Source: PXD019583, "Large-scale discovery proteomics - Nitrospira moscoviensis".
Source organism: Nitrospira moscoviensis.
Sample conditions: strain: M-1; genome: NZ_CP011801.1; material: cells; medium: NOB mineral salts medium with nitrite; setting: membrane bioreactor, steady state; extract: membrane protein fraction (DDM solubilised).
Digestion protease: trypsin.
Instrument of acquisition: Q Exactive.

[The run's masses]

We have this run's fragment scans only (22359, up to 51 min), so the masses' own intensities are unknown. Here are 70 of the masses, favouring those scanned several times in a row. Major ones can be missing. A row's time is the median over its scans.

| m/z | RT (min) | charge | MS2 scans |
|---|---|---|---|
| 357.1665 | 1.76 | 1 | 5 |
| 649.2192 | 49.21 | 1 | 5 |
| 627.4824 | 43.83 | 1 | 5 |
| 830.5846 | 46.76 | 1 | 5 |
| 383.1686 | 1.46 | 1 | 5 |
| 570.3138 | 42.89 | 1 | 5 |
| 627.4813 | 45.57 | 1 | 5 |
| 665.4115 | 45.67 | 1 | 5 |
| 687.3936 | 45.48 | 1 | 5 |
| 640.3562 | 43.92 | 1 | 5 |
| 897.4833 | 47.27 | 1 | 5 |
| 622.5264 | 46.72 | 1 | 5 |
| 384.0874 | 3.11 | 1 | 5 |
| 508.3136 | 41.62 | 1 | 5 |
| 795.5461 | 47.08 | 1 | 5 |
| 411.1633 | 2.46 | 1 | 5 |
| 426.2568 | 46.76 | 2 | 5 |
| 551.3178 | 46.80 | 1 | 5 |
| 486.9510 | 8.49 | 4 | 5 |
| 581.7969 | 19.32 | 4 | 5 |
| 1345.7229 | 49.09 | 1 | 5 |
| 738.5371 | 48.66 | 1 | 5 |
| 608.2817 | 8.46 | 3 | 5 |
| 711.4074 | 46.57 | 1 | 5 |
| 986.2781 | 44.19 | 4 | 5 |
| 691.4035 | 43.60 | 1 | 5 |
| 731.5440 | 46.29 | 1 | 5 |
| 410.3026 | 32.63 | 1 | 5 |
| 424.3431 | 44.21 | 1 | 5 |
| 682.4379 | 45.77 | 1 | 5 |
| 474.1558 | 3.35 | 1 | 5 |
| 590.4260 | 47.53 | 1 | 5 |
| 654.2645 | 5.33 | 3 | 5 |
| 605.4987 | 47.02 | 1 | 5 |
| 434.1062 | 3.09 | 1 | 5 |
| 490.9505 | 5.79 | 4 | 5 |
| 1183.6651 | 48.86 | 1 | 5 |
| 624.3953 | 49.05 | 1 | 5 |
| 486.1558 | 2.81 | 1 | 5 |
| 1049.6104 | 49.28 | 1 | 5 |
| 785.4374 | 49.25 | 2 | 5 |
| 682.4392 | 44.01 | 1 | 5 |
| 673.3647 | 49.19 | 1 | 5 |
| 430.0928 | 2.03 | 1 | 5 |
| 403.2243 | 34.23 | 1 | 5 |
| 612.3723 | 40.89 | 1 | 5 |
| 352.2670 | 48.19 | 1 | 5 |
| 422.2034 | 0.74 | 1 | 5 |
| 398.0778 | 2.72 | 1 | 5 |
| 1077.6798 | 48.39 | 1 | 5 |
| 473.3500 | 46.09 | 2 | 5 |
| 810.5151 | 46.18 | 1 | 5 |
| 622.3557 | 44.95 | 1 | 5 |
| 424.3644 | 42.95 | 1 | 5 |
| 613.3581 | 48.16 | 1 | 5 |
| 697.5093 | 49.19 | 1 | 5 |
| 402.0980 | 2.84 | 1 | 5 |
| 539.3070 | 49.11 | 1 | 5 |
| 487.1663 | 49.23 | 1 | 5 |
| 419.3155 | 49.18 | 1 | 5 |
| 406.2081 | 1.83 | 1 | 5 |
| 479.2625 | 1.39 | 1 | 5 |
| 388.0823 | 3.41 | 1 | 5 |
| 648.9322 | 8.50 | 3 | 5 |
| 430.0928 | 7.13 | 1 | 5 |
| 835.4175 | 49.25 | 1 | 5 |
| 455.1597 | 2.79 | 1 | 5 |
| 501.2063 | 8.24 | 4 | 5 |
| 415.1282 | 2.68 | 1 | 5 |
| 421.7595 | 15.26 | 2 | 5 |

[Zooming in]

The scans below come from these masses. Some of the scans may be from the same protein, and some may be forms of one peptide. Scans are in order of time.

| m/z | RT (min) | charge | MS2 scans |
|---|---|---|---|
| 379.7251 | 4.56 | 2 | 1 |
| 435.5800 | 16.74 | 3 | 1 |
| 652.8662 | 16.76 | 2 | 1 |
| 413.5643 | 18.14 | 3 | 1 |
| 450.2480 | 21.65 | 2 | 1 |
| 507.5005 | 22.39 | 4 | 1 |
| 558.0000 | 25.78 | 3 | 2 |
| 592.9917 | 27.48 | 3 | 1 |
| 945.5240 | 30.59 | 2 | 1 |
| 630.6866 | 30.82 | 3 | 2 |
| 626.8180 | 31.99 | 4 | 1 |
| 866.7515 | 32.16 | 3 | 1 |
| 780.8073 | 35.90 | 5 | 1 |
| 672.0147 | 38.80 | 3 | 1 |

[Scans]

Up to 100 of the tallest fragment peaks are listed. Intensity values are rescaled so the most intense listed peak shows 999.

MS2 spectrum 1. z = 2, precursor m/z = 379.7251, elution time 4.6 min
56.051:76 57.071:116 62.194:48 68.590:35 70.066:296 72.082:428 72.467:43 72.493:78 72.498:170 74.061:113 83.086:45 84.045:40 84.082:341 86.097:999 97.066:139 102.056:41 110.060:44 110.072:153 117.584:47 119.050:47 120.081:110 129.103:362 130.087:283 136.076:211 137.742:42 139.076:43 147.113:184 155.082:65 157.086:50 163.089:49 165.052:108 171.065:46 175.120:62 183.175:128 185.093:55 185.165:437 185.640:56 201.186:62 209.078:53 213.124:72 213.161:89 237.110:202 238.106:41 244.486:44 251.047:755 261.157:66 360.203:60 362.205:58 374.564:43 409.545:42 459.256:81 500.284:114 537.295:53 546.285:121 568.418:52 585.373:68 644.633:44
Proposed peptides:
1) LVSPTNK - almost certain, 98%
Protein: succinate dehydrogenase (sdhA, A0A0K2GJI6)
Annotation: 70.07 -> P immonium; 72.08 -> V immonium; 74.06 -> T immonium; 84.08 -> K-NH3 immonium; 86.10 -> L/I immonium; 129.10 -> y1-H2O; 130.09 -> y1-NH3; 147.11 -> y1; 185.17 -> a2; 213.16 -> b2; 261.16 -> y2; 362.21 -> y3; 459.26 -> y4; 546.29 -> y5

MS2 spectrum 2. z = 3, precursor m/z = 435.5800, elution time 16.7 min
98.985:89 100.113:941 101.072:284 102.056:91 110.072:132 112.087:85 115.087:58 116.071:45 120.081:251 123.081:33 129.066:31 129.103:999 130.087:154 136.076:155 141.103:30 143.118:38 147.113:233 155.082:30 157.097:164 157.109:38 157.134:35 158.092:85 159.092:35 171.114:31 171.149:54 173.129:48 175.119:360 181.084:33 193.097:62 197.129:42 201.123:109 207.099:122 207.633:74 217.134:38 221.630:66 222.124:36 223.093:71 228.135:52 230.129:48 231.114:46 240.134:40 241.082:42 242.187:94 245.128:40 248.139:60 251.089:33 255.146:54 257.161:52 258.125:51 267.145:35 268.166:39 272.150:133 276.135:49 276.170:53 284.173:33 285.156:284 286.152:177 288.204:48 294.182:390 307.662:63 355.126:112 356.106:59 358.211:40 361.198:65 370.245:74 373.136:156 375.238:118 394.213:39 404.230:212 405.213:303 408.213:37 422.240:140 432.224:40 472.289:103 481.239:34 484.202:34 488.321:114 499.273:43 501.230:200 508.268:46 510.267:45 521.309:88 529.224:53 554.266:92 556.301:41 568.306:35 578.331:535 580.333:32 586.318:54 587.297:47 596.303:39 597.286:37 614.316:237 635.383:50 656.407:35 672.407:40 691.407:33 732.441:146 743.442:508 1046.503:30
Proposed peptides:
1) IKQEDIGVQFK - almost certain, 99%
Protein: Putative Quinol-cytochrome c reductase, FeS subunit, modulated with PRC-barrel (Modular protein) (NITMOv2_0734, A0A0K2G8A8)
Annotation: 101.07 -> Q immonium; 102.06 -> E immonium; 120.08 -> F immonium; 129.10 -> y1-H2O; 130.09 -> y1-NH3; 147.11 -> y1; 242.19 -> b2; 276.17 -> y2-H2O; 285.16 -> int(GVQ); 294.18 -> y2; 307.66 -> b5++; 355.13 -> int(QED-H2O); 370.25 -> b3; 373.14 -> int(QED); 404.23 -> y3-H2O; 405.21 -> y3-NH3; 422.24 -> y3; 432.22 -> int(GVQF); 501.23 -> int(KQED); 521.31 -> y4; 578.33 -> y5; 586.32 -> a5; 596.30 -> b5-H2O; 597.29 -> b5-NH3; 614.32 -> b5

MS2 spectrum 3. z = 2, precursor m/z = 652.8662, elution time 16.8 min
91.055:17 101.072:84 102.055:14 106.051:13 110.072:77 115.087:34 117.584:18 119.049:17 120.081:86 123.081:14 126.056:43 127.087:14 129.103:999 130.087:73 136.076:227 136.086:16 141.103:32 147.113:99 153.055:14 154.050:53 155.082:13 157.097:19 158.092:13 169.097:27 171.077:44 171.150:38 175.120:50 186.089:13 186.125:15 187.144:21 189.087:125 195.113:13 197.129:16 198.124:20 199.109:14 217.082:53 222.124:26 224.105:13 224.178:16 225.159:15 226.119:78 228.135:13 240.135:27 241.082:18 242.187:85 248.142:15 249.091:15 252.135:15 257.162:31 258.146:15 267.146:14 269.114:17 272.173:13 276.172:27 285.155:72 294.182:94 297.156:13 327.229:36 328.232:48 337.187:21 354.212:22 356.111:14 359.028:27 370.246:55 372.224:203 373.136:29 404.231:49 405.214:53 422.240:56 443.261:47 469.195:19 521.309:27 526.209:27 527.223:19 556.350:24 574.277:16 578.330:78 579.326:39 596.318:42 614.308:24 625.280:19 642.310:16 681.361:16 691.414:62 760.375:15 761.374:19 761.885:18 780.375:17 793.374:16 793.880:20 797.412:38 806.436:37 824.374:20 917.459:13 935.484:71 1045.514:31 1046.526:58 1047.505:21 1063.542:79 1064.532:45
The same neutral mass as scan 2, at another charge and at about the same time. Recurring here: that scan's b2, b3, y1, y2, y3, y4 and y5.
Proposed peptides:
1) IKQEDIGVQFK - almost certain, 99%
Protein: Putative Quinol-cytochrome c reductase, FeS subunit, modulated with PRC-barrel (Modular protein) (NITMOv2_0734, A0A0K2G8A8)
Annotation: 101.07 -> Q immonium; 102.06 -> E immonium; 120.08 -> F immonium; 129.10 -> y1-H2O; 130.09 -> y1-NH3; 147.11 -> y1; 224.18 -> b2-H2O; 225.16 -> b2-NH3; 242.19 -> b2; 276.17 -> y2-H2O; 285.16 -> int(GVQ); 294.18 -> y2; 370.25 -> b3; 373.14 -> int(QED); 404.23 -> y3-H2O; 405.21 -> y3-NH3; 422.24 -> y3; 521.31 -> y4; 578.33 -> y5; 596.32 -> y10++; 691.41 -> y6; 806.44 -> y7; 935.48 -> y8; 1063.54 -> y9

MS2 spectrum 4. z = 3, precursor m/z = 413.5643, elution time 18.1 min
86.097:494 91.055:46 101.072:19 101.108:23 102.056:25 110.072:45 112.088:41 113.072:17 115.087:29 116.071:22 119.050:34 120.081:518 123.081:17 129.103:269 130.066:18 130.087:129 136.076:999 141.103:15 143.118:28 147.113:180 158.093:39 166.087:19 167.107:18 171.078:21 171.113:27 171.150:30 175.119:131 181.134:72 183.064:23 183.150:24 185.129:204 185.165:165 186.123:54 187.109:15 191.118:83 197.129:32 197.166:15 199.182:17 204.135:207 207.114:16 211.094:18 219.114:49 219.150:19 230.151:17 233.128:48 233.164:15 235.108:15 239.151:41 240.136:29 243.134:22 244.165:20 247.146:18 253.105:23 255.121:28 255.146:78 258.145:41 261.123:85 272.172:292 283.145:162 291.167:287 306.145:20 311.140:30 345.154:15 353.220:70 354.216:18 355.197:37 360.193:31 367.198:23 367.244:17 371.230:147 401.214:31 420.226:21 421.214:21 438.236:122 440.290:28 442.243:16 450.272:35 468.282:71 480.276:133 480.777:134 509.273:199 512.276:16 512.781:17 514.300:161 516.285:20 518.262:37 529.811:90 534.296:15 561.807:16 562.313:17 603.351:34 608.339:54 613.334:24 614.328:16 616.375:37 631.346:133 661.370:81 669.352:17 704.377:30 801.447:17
Proposed peptides:
1) KEIPYVAFSGK - almost certain, 99%
Protein: Putative Quinol-cytochrome c reductase, FeS subunit, modulated with PRC-barrel (Modular protein) (NITMOv2_0734, A0A0K2G8A8)
Annotation: 86.10 -> L/I immonium; 101.11 -> a1; 102.06 -> E immonium; 120.08 -> F immonium; 129.10 -> y1-H2O; 130.09 -> y1-NH3; 136.08 -> Y immonium; 143.12 -> int(VA-CO); 147.11 -> y1; 171.11 -> int(VA); 186.12 -> y2-H2O; 187.11 -> y2-NH3; 191.12 -> int(AF-CO); 204.14 -> y2; 207.11 -> int(FS-CO); 219.11 -> int(AF); 230.15 -> a2; 233.13 -> int(PY-CO); 235.11 -> int(FS); 240.14 -> b2-H2O; 243.13 -> int(EI); 258.15 -> b2; 261.12 -> int(PY); 291.17 -> y3; 306.15 -> int(AFS); 353.22 -> b3-H2O; 360.19 -> int(PYV); 371.23 -> b3; 420.23 -> y4-H2O; 438.24 -> y4; 440.29 -> a4; 450.27 -> b4-H2O; 468.28 -> b4; 509.27 -> y5; 603.35 -> a5; 608.34 -> y6; 613.33 -> b5-H2O; 631.35 -> b5; 801.45 -> b7

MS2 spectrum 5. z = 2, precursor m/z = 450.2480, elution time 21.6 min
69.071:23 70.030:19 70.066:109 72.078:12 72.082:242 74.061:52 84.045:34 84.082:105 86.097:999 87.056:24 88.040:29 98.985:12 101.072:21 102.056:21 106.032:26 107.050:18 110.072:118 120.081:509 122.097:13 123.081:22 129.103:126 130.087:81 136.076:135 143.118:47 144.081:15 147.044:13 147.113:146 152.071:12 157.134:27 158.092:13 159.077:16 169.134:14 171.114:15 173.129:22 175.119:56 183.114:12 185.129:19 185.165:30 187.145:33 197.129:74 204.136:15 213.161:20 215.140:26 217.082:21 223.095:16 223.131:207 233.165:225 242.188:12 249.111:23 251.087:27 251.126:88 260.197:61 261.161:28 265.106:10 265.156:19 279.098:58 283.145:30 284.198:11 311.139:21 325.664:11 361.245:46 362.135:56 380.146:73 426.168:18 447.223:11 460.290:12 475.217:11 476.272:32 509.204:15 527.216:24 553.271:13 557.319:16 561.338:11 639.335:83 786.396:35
Proposed peptides:
1) LFYDTIK - almost certain, 99%
Protein: succinate dehydrogenase (sdhA, A0A0K2GJI6)
Annotation: 74.06 -> T immonium; 84.08 -> K-NH3 immonium; 86.10 -> L/I immonium; 88.04 -> D immonium; 120.08 -> F immonium; 129.10 -> y1-H2O; 130.09 -> y1-NH3; 136.08 -> Y immonium; 147.11 -> y1; 187.15 -> int(TI-CO); 197.13 -> int(TI-H2O); 215.14 -> int(TI); 217.08 -> int(DT); 233.17 -> a2; 242.19 -> y2-H2O; 260.20 -> y2; 261.16 -> b2; 279.10 -> int(YD); 283.15 -> int(FY-CO); 311.14 -> int(FY); 361.25 -> y3; 362.14 -> int(YDT-H2O); 380.15 -> int(YDT); 426.17 -> int(FYD); 476.27 -> y4; 527.22 -> int(FYDT); 639.34 -> y5

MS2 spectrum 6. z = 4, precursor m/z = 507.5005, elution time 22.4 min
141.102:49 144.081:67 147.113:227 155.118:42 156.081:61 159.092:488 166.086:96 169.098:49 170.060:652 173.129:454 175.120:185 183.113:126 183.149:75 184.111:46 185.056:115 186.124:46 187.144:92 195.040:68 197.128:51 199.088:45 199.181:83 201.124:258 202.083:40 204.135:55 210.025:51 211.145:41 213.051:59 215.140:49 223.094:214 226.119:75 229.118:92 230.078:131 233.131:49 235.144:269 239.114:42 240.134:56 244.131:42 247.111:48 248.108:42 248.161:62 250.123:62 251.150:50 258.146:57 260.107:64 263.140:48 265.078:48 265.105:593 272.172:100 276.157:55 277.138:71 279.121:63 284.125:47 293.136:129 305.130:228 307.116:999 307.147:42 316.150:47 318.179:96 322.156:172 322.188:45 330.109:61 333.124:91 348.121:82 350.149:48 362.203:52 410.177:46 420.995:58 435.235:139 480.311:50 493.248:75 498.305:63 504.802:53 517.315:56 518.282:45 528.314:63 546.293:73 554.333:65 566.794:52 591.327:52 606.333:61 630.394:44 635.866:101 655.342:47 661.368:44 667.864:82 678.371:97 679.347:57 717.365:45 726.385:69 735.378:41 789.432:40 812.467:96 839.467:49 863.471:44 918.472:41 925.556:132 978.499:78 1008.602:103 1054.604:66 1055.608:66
Proposed peptides:
1) DNYVTTHEVEIAHLEEK - highly likely, 90%
Protein: Putative Quinol-cytochrome c reductase, FeS subunit, modulated with PRC-barrel (Modular protein) (NITMOv2_0734, A0A0K2G8A8)
Annotation: 147.11 -> y1; 202.08 -> a2; 213.05 -> b2-NH3; 230.08 -> b2; 258.15 -> y2-H2O; 276.16 -> y2; 518.28 -> y4; 655.34 -> y5; 726.39 -> y6; 839.47 -> y7

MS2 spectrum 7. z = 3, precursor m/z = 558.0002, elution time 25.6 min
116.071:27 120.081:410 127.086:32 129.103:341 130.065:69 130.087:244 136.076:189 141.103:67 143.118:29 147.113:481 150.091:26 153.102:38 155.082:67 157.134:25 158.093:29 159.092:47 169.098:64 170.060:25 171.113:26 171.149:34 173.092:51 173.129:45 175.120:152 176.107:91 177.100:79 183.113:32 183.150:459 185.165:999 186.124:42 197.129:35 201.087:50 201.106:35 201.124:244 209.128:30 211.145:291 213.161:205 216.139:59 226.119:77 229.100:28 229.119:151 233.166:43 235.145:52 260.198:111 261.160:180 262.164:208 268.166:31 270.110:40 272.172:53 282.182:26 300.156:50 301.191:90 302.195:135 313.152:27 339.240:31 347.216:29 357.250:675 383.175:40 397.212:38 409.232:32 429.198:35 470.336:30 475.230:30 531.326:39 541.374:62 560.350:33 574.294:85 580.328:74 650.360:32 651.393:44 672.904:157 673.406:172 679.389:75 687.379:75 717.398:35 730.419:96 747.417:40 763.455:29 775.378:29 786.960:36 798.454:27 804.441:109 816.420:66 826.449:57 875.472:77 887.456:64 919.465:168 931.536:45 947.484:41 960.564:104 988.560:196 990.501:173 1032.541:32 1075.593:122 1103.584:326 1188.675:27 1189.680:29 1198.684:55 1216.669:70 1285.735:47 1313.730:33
Proposed peptides:
1) VLDGPAPRPLDALPIK - almost certain, 99%
Protein: Putative Quinol-cytochrome c reductase, FeS subunit, modulated with PRC-barrel (Modular protein) (NITMOv2_0734, A0A0K2G8A8)
Annotation: 129.10 -> y1-H2O; 130.09 -> y1-NH3; 147.11 -> y1; 185.17 -> a2; 213.16 -> b2; 226.12 -> int(GPA); 260.20 -> y2; 270.11 -> int(DGP); 282.18 -> int(ALP); 339.24 -> y3-H2O; 357.25 -> y3; 397.21 -> int(PLDA); 470.34 -> y4; 541.37 -> y5; 560.35 -> y10++; 650.36 -> b7; 672.90 -> y13++; 673.41 -> y13++ M+1; 730.42 -> y14++; 786.96 -> y15++
Another precursor seems to contribute: DLAEIVNADR [z=2] - 175.12 -> y1; 229.12 -> b2; 300.16 -> b3; 429.20 -> b4; 475.23 -> y4; 574.29 -> y5; 687.38 -> y6; 816.42 -> y7; 887.46 -> y8

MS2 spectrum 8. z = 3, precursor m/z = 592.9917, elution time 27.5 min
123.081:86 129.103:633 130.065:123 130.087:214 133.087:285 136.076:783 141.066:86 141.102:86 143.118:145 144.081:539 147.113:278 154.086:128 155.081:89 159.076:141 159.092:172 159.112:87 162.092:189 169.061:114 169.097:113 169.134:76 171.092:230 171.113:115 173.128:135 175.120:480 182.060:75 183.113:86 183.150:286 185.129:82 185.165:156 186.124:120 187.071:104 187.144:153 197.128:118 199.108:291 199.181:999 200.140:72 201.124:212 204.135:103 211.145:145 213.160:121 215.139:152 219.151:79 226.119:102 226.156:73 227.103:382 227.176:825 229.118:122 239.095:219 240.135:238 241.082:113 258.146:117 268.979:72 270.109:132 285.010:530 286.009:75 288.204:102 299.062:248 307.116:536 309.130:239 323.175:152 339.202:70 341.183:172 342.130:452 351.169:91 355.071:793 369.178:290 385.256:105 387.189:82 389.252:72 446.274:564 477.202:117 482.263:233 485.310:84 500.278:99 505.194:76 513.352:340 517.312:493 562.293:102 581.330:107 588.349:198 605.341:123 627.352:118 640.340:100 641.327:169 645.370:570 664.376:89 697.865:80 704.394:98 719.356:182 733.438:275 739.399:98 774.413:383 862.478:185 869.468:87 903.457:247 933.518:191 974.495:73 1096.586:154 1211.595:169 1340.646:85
Proposed peptides:
1) ILLPEDYAEGYPLRK - almost certain, 99%
Protein: NADH-quinone oxidoreductase, subunits C and D (nuoCD, A0A0K2G8R0)
Annotation: 129.10 -> y1-H2O; 130.09 -> y1-NH3; 136.08 -> Y immonium; 147.11 -> y1; 199.18 -> a2; 200.14 -> y3-NH3++; 227.18 -> b2; 342.13 -> int(PED); 505.19 -> int(PEDY); 513.35 -> y4; 719.36 -> y12++; 733.44 -> y6; 862.48 -> y7; 933.52 -> y8; 1096.59 -> y9; 1340.65 -> y11

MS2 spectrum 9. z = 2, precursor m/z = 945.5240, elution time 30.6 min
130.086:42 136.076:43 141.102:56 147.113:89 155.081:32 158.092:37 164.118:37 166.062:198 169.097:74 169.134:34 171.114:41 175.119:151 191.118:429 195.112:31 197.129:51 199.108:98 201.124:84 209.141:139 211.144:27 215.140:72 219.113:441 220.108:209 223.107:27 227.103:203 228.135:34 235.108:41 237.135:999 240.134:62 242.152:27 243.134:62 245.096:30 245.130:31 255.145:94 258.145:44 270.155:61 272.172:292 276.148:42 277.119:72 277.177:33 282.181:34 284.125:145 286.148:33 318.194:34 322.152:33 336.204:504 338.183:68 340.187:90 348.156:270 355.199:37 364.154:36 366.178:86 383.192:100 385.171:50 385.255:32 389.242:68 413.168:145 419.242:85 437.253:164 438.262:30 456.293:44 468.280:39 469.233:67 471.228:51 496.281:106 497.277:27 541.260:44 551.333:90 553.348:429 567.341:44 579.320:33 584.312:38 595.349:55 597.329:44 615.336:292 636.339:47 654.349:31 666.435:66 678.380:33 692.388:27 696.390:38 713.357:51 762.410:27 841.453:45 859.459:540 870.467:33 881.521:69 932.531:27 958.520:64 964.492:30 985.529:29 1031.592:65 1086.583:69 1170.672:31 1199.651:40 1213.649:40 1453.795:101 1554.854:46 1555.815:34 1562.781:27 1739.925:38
Proposed peptides:
1) VHVTPGEVLVPFPELEK - almost certain, 99%
Protein: Putative Quinol-cytochrome c reductase, FeS subunit, modulated with PRC-barrel (Modular protein) (NITMOv2_0734, A0A0K2G8A8)
Annotation: 130.09 -> y1-NH3; 147.11 -> y1; 209.14 -> a2; 237.14 -> b2; 258.15 -> y2-H2O; 284.13 -> int(PGE); 318.19 -> b3-H2O; 336.20 -> b3; 338.18 -> int(HVT); 340.19 -> int(PEL); 355.20 -> int(VTPG); 383.19 -> int(PGEV); 385.17 -> int(TPGE); 389.24 -> y3; 419.24 -> b4-H2O; 437.25 -> b4; 469.23 -> int(PELE); 471.23 -> int(PFPE); 496.28 -> int(PGEVL); 584.31 -> int(PFPEL); 595.35 -> int(PGEVLV); 597.33 -> y5-H2O; 615.34 -> y5; 713.36 -> int(PFPELE); 762.41 -> y6; 841.45 -> y7-H2O; 859.46 -> y7; 932.53 -> b9; 958.52 -> y8; 1031.59 -> b10; 1170.67 -> y10; 1453.80 -> y13; 1554.85 -> y14

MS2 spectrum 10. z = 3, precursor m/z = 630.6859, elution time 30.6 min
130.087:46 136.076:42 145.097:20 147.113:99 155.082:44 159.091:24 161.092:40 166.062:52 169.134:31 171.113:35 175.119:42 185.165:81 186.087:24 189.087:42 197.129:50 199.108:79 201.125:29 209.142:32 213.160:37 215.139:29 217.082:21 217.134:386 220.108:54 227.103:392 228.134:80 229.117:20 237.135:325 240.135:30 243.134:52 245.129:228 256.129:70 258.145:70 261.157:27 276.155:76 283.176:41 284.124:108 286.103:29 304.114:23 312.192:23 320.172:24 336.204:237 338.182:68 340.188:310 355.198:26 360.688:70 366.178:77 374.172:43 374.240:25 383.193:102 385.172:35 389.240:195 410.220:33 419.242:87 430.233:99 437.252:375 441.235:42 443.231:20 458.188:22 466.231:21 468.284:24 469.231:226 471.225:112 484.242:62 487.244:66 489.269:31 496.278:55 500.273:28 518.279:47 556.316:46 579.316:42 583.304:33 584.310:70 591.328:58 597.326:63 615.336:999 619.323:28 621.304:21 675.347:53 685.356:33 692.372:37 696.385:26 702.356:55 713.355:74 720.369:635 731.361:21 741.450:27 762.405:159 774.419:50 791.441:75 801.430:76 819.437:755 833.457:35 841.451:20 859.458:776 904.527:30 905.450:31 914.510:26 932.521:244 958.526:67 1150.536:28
The same neutral mass as scan 9, at another charge and at about the same time. Recurring here: that scan's b4, b9, y1, y3, y5, y6, y7 and y8.
Proposed peptides:
1) VHVTPGEVLVPFPELEK - almost certain, 99%
Protein: Putative Quinol-cytochrome c reductase, FeS subunit, modulated with PRC-barrel (Modular protein) (NITMOv2_0734, A0A0K2G8A8)
Annotation: 130.09 -> y1-NH3; 147.11 -> y1; 155.08 -> int(PG); 169.13 -> int(VP-CO); 171.11 -> int(TP-CO); 185.17 -> int(VL-CO); 197.13 -> int(VP); 199.11 -> int(TP); 201.13 -> int(VT); 209.14 -> a2; 213.16 -> int(VL); 215.14 -> int(EL-CO); 217.13 -> int(PF-CO); 227.10 -> int(PE); 229.12 -> int(EV); 237.14 -> b2; 243.13 -> int(EL); 245.13 -> int(PF); 256.13 -> int(TPG); 258.15 -> y2-H2O; 276.16 -> y2; 284.12 -> int(PGE); 320.17 -> int(HVT-H2O); 336.20 -> b3; 338.18 -> int(HVT); 340.19 -> int(PEL); 355.20 -> int(VTPG); 360.69 -> b7++; 374.17 -> int(FPE); 383.19 -> int(PGEV); 385.17 -> int(TPGE); 389.24 -> y3; 410.22 -> b8++; 419.24 -> b4-H2O; 430.23 -> y7++; 437.25 -> b4; 469.23 -> int(PELE); 471.23 -> int(PFPE); 496.28 -> int(PGEVL); 500.27 -> y4-H2O; 518.28 -> y4; 584.31 -> int(PFPEL); 591.33 -> b6; 597.33 -> y5-H2O; 615.34 -> y5; 692.37 -> a7; 702.36 -> b7-H2O; 713.36 -> int(PFPELE); 720.37 -> b7; 762.41 -> y6; 791.44 -> a8; 801.43 -> b8-H2O; 819.44 -> b8; 841.45 -> y7-H2O; 859.46 -> y7; 904.53 -> a9; 914.51 -> b9-H2O; 932.52 -> b9; 958.53 -> y8

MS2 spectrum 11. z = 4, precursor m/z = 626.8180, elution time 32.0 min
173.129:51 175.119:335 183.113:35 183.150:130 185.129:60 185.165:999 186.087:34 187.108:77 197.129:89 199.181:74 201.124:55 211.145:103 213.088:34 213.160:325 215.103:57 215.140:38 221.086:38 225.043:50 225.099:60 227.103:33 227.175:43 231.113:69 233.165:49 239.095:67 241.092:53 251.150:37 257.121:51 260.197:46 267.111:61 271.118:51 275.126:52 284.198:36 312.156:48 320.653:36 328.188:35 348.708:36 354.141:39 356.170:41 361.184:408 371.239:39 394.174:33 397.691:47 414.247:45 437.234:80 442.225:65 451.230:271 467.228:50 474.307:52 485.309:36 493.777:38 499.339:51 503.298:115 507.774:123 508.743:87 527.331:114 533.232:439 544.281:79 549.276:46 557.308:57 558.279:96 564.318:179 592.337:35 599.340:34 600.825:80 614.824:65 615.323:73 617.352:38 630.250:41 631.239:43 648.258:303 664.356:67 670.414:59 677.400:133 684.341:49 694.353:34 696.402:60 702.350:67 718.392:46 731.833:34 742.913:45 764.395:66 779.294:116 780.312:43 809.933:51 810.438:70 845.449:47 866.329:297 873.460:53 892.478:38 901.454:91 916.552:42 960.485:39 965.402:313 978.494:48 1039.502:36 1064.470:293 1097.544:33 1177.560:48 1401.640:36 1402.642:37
Proposed peptides:
1) VIVDPLSHEISHIVVSMN[+0.9840]GDGER - almost certain, 99%
Protein: Putative Quinol-cytochrome c reductase, FeS subunit, modulated with PRC-barrel (Modular protein) (NITMOv2_0734, A0A0K2G8A8)
Annotation: 173.13 -> int(LS-CO); 175.12 -> y1; 183.11 -> int(LS-H2O); 183.15 -> int(PL-CO); 185.17 -> a2; 187.11 -> int(VS); 201.12 -> int(LS); 211.15 -> int(PL); 213.09 -> int(DP); 213.16 -> b2; 215.10 -> int(VD); 225.10 -> int(SH); 251.15 -> int(HI); 267.11 -> int(HE); 312.16 -> int(VDP); 328.19 -> int(IVD); 354.14 -> int(SHE); 361.18 -> y3; 467.23 -> int(LSHE); 533.23 -> y5; 630.25 -> y6-H2O; 631.24 -> y6-NH3; 648.26 -> y6; 664.36 -> b12++; 779.29 -> y7; 866.33 -> y8; 965.40 -> y9; 1039.50 -> y19++; 1064.47 -> y10; 1177.56 -> y11; 1401.64 -> y13; 1402.64 -> y13 M+1

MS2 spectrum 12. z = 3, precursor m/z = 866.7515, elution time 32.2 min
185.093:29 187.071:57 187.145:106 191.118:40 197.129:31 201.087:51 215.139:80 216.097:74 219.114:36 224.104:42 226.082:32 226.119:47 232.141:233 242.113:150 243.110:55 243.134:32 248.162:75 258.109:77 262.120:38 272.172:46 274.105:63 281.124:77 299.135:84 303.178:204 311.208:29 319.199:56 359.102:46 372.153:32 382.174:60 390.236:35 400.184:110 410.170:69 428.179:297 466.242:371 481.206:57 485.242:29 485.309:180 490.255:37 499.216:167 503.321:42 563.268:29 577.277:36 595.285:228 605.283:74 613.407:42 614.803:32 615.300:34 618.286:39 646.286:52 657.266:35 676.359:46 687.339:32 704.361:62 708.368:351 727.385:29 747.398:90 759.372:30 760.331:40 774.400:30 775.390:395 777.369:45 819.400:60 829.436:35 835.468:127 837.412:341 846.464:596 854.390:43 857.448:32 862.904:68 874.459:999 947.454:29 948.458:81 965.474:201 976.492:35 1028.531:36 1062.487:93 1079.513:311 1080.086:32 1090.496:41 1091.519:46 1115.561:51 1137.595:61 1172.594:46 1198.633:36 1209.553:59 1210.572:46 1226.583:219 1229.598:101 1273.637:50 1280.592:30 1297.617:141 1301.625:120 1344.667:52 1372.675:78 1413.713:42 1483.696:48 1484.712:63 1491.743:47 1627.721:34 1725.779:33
Proposed peptides:
1) FWRDVAVPGSGEAFNQELEYAGR - almost certain, 99%
Protein: succinate dehydrogenase (sdhA, A0A0K2GJI6)
Annotation: 187.07 -> int(GE); 191.12 -> int(AF-CO); 197.13 -> int(VP); 201.09 -> int(EA); 215.14 -> int(EL-CO); 219.11 -> int(AF); 224.10 -> int(PGS-H2O); 232.14 -> y2; 242.11 -> int(PGS); 243.11 -> int(NQ); 243.13 -> int(EL); 258.11 -> int(QE); 262.12 -> int(FN); 274.11 -> int(SGE); 299.14 -> int(PGSG); 303.18 -> y3; 372.15 -> int(NQE); 428.18 -> int(PGSGE); 466.24 -> y4; 490.26 -> b3; 499.22 -> int(PGSGEA); 577.28 -> y5-H2O; 595.29 -> y5; 605.28 -> b4; 676.36 -> a5; 704.36 -> b5; 708.37 -> y6; 747.40 -> a6; 775.39 -> b6; 819.40 -> y7-H2O; 837.41 -> y7; 846.46 -> a7; 854.39 -> y16-NH3++; 862.90 -> y16++; 874.46 -> b7; 947.45 -> y8-H2O; 965.47 -> y8; 1028.53 -> b9; 1062.49 -> y9-NH3; 1079.51 -> y9; 1115.56 -> b10; 1172.59 -> b11; 1209.55 -> y10-NH3; 1226.58 -> y10; 1273.64 -> a12; 1280.59 -> y11-NH3; 1297.62 -> y11; 1301.63 -> b12; 1344.67 -> a13; 1372.68 -> b13; 1483.70 -> y13; 1484.71 -> y13 M+1; 1627.72 -> y15

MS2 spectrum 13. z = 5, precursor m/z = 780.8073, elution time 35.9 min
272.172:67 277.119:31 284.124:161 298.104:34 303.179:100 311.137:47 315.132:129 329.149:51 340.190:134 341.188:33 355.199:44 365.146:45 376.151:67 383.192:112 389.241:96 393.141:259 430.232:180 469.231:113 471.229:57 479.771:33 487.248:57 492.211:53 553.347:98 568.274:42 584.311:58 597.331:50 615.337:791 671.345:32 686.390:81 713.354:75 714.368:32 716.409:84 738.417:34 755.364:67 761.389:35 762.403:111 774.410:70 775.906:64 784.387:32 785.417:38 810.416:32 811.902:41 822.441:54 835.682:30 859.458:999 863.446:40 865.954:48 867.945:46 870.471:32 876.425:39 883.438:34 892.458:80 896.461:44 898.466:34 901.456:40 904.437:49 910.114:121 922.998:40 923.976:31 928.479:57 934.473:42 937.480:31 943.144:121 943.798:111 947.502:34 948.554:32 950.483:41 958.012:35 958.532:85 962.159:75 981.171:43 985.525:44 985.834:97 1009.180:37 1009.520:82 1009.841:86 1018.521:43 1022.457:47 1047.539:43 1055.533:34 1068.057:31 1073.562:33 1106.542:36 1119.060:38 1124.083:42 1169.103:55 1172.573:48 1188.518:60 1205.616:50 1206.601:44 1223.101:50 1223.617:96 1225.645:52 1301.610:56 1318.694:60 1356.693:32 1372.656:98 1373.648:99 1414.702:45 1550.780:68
Proposed peptides:
1) DNYVTTHEVEIAHLEEKVHVTPGEVLVPFPELEK as its M+2 isotope - almost certain, 99%
Protein: Putative Quinol-cytochrome c reductase, FeS subunit, modulated with PRC-barrel (Modular protein) (NITMOv2_0734, A0A0K2G8A8)
Annotation: 284.12 -> int(PGE); 340.19 -> int(PEL); 355.20 -> int(VTPG); 365.15 -> a3; 383.19 -> int(PGEV); 389.24 -> y3; 393.14 -> b3; 430.23 -> y7++; 469.23 -> int(PELE); 471.23 -> int(PFPE); 479.77 -> y8++; 492.21 -> b4; 584.31 -> int(PFPEL); 597.33 -> y5-H2O; 615.34 -> y5; 713.35 -> int(PFPELE); 716.41 -> y19+++; 755.36 -> b13++; 762.40 -> y6; 811.90 -> b14++; 859.46 -> y7; 876.43 -> b15++; 910.11 -> b24+++; 943.14 -> b25+++; 958.53 -> y8; 1172.57 -> b20++; 1188.52 -> b10; 1223.10 -> b21++; 1301.61 -> b11; 1372.66 -> b12; 1373.65 -> b12 M+1

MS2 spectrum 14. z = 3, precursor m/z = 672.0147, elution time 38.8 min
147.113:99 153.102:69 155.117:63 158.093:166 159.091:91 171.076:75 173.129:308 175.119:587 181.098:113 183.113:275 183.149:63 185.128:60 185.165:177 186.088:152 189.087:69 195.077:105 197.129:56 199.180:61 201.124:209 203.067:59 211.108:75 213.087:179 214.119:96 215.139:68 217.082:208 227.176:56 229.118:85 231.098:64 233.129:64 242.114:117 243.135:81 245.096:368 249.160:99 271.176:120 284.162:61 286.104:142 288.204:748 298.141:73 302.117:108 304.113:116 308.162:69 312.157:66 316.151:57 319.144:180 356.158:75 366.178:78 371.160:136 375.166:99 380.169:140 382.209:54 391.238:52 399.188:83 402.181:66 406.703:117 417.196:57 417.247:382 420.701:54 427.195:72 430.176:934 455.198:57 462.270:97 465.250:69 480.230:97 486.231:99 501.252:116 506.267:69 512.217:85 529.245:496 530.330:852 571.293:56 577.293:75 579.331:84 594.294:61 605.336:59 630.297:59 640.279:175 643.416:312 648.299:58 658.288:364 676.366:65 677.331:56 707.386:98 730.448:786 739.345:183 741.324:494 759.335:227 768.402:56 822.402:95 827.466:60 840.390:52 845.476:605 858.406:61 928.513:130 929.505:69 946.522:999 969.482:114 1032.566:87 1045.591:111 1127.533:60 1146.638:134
Proposed peptides:
1) [-17.0265]-QVPM[+15.9949]GQVETVTDSLIELR - almost certain, 99%
Protein: Putative Quinol-cytochrome c reductase, FeS subunit, modulated with PRC-barrel (Modular protein) (NITMOv2_0734, A0A0K2G8A8)
Annotation: 158.09 -> y1-NH3; 173.13 -> int(TV-CO); 175.12 -> y1; 183.11 -> a2; 186.09 -> int(GQ); 189.09 -> int(TD-CO); 197.13 -> int(VP); 199.18 -> int(LI-CO); 201.12 -> int(TV); 203.07 -> int(DS); 211.11 -> b2; 213.09 -> int(ET-H2O); 215.14 -> int(IE-CO); 217.08 -> int(TD); 227.18 -> int(LI); 229.12 -> int(VE); 231.10 -> int(ET); 243.14 -> int(IE); 245.10 -> int(PM[+15.9949]); 271.18 -> y2-NH3; 286.10 -> int(TDS-H2O); 288.20 -> y2; 298.14 -> int(VTD-H2O); 302.12 -> int(PM[+15.9949]G); 304.11 -> int(TDS); 308.16 -> b3; 316.15 -> int(VTD); 417.20 -> int(TVTD); 417.25 -> y3; 430.18 -> int(PM[+15.9949]GQ); 455.20 -> b4; 465.25 -> y8-NH3++; 512.22 -> b5; 529.25 -> int(PM[+15.9949]GQV); 530.33 -> y4; 640.28 -> b6; 643.42 -> y5; 658.29 -> int(PM[+15.9949]GQVE); 730.45 -> y6; 739.35 -> b7; 827.47 -> y7-H2O; 845.48 -> y7; 928.51 -> y8-H2O; 929.51 -> y8-NH3; 946.52 -> y8; 1045.59 -> y9; 1146.64 -> y10

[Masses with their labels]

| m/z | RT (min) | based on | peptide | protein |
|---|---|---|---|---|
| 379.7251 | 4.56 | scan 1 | LVSPTNK | sdhA |
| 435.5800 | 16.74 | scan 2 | IKQEDIGVQFK | Putative Quinol-cytochrome c reductase, FeS subunit, modulated with PRC-barrel (Modular protein) (A0A0K2G8A8) |
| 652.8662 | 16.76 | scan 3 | IKQEDIGVQFK | Putative Quinol-cytochrome c reductase, FeS subunit, modulated with PRC-barrel (Modular protein) (A0A0K2G8A8) |
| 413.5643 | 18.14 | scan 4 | KEIPYVAFSGK | Putative Quinol-cytochrome c reductase, FeS subunit, modulated with PRC-barrel (Modular protein) (A0A0K2G8A8) |
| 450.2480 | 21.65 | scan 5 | LFYDTIK | sdhA |
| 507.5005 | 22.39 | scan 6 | DNYVTTHEVEIAHLEEK | Putative Quinol-cytochrome c reductase, FeS subunit, modulated with PRC-barrel (Modular protein) (A0A0K2G8A8) |
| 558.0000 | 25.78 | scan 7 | VLDGPAPRPLDALPIK | Putative Quinol-cytochrome c reductase, FeS subunit, modulated with PRC-barrel (Modular protein) (A0A0K2G8A8) |
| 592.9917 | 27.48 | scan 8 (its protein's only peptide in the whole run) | ILLPEDYAEGYPLRK | nuoCD (rests on one peptide) |
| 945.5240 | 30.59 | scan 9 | VHVTPGEVLVPFPELEK | Putative Quinol-cytochrome c reductase, FeS subunit, modulated with PRC-barrel (Modular protein) (A0A0K2G8A8) |
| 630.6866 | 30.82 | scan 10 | VHVTPGEVLVPFPELEK | Putative Quinol-cytochrome c reductase, FeS subunit, modulated with PRC-barrel (Modular protein) (A0A0K2G8A8) |
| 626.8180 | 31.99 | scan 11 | VIVDPLSHEISHIVVSMN[+0.9840]GDGER | Putative Quinol-cytochrome c reductase, FeS subunit, modulated with PRC-barrel (Modular protein) (A0A0K2G8A8) |
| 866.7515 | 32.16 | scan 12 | FWRDVAVPGSGEAFNQELEYAGR | sdhA |
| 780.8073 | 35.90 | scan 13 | DNYVTTHEVEIAHLEEKVHVTPGEVLVPFPELEK as its M+2 isotope | Putative Quinol-cytochrome c reductase, FeS subunit, modulated with PRC-barrel (Modular protein) (A0A0K2G8A8) |
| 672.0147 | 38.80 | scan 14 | [-17.0265]-QVPM[+15.9949]GQVETVTDSLIELR | Putative Quinol-cytochrome c reductase, FeS subunit, modulated with PRC-barrel (Modular protein) (A0A0K2G8A8) |

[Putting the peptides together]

- Scans 1, 5 and 12: 3 peptides of succinate dehydrogenase (sdhA, A0A0K2GJI6). These scans cover residues 25-31, 96-102 and 536-558 of its 636 residues.
- Scans 2, 3, 4, 6, 7, 9, 10, 11, 13 and 14: 8 peptides of Putative Quinol-cytochrome c reductase, FeS subunit, modulated with PRC-barrel (Modular protein) (NITMOv2_0734, A0A0K2G8A8). These scans cover residues 24-64, 79-112, 164-174, 227-237 and 272-287 of its 312 residues.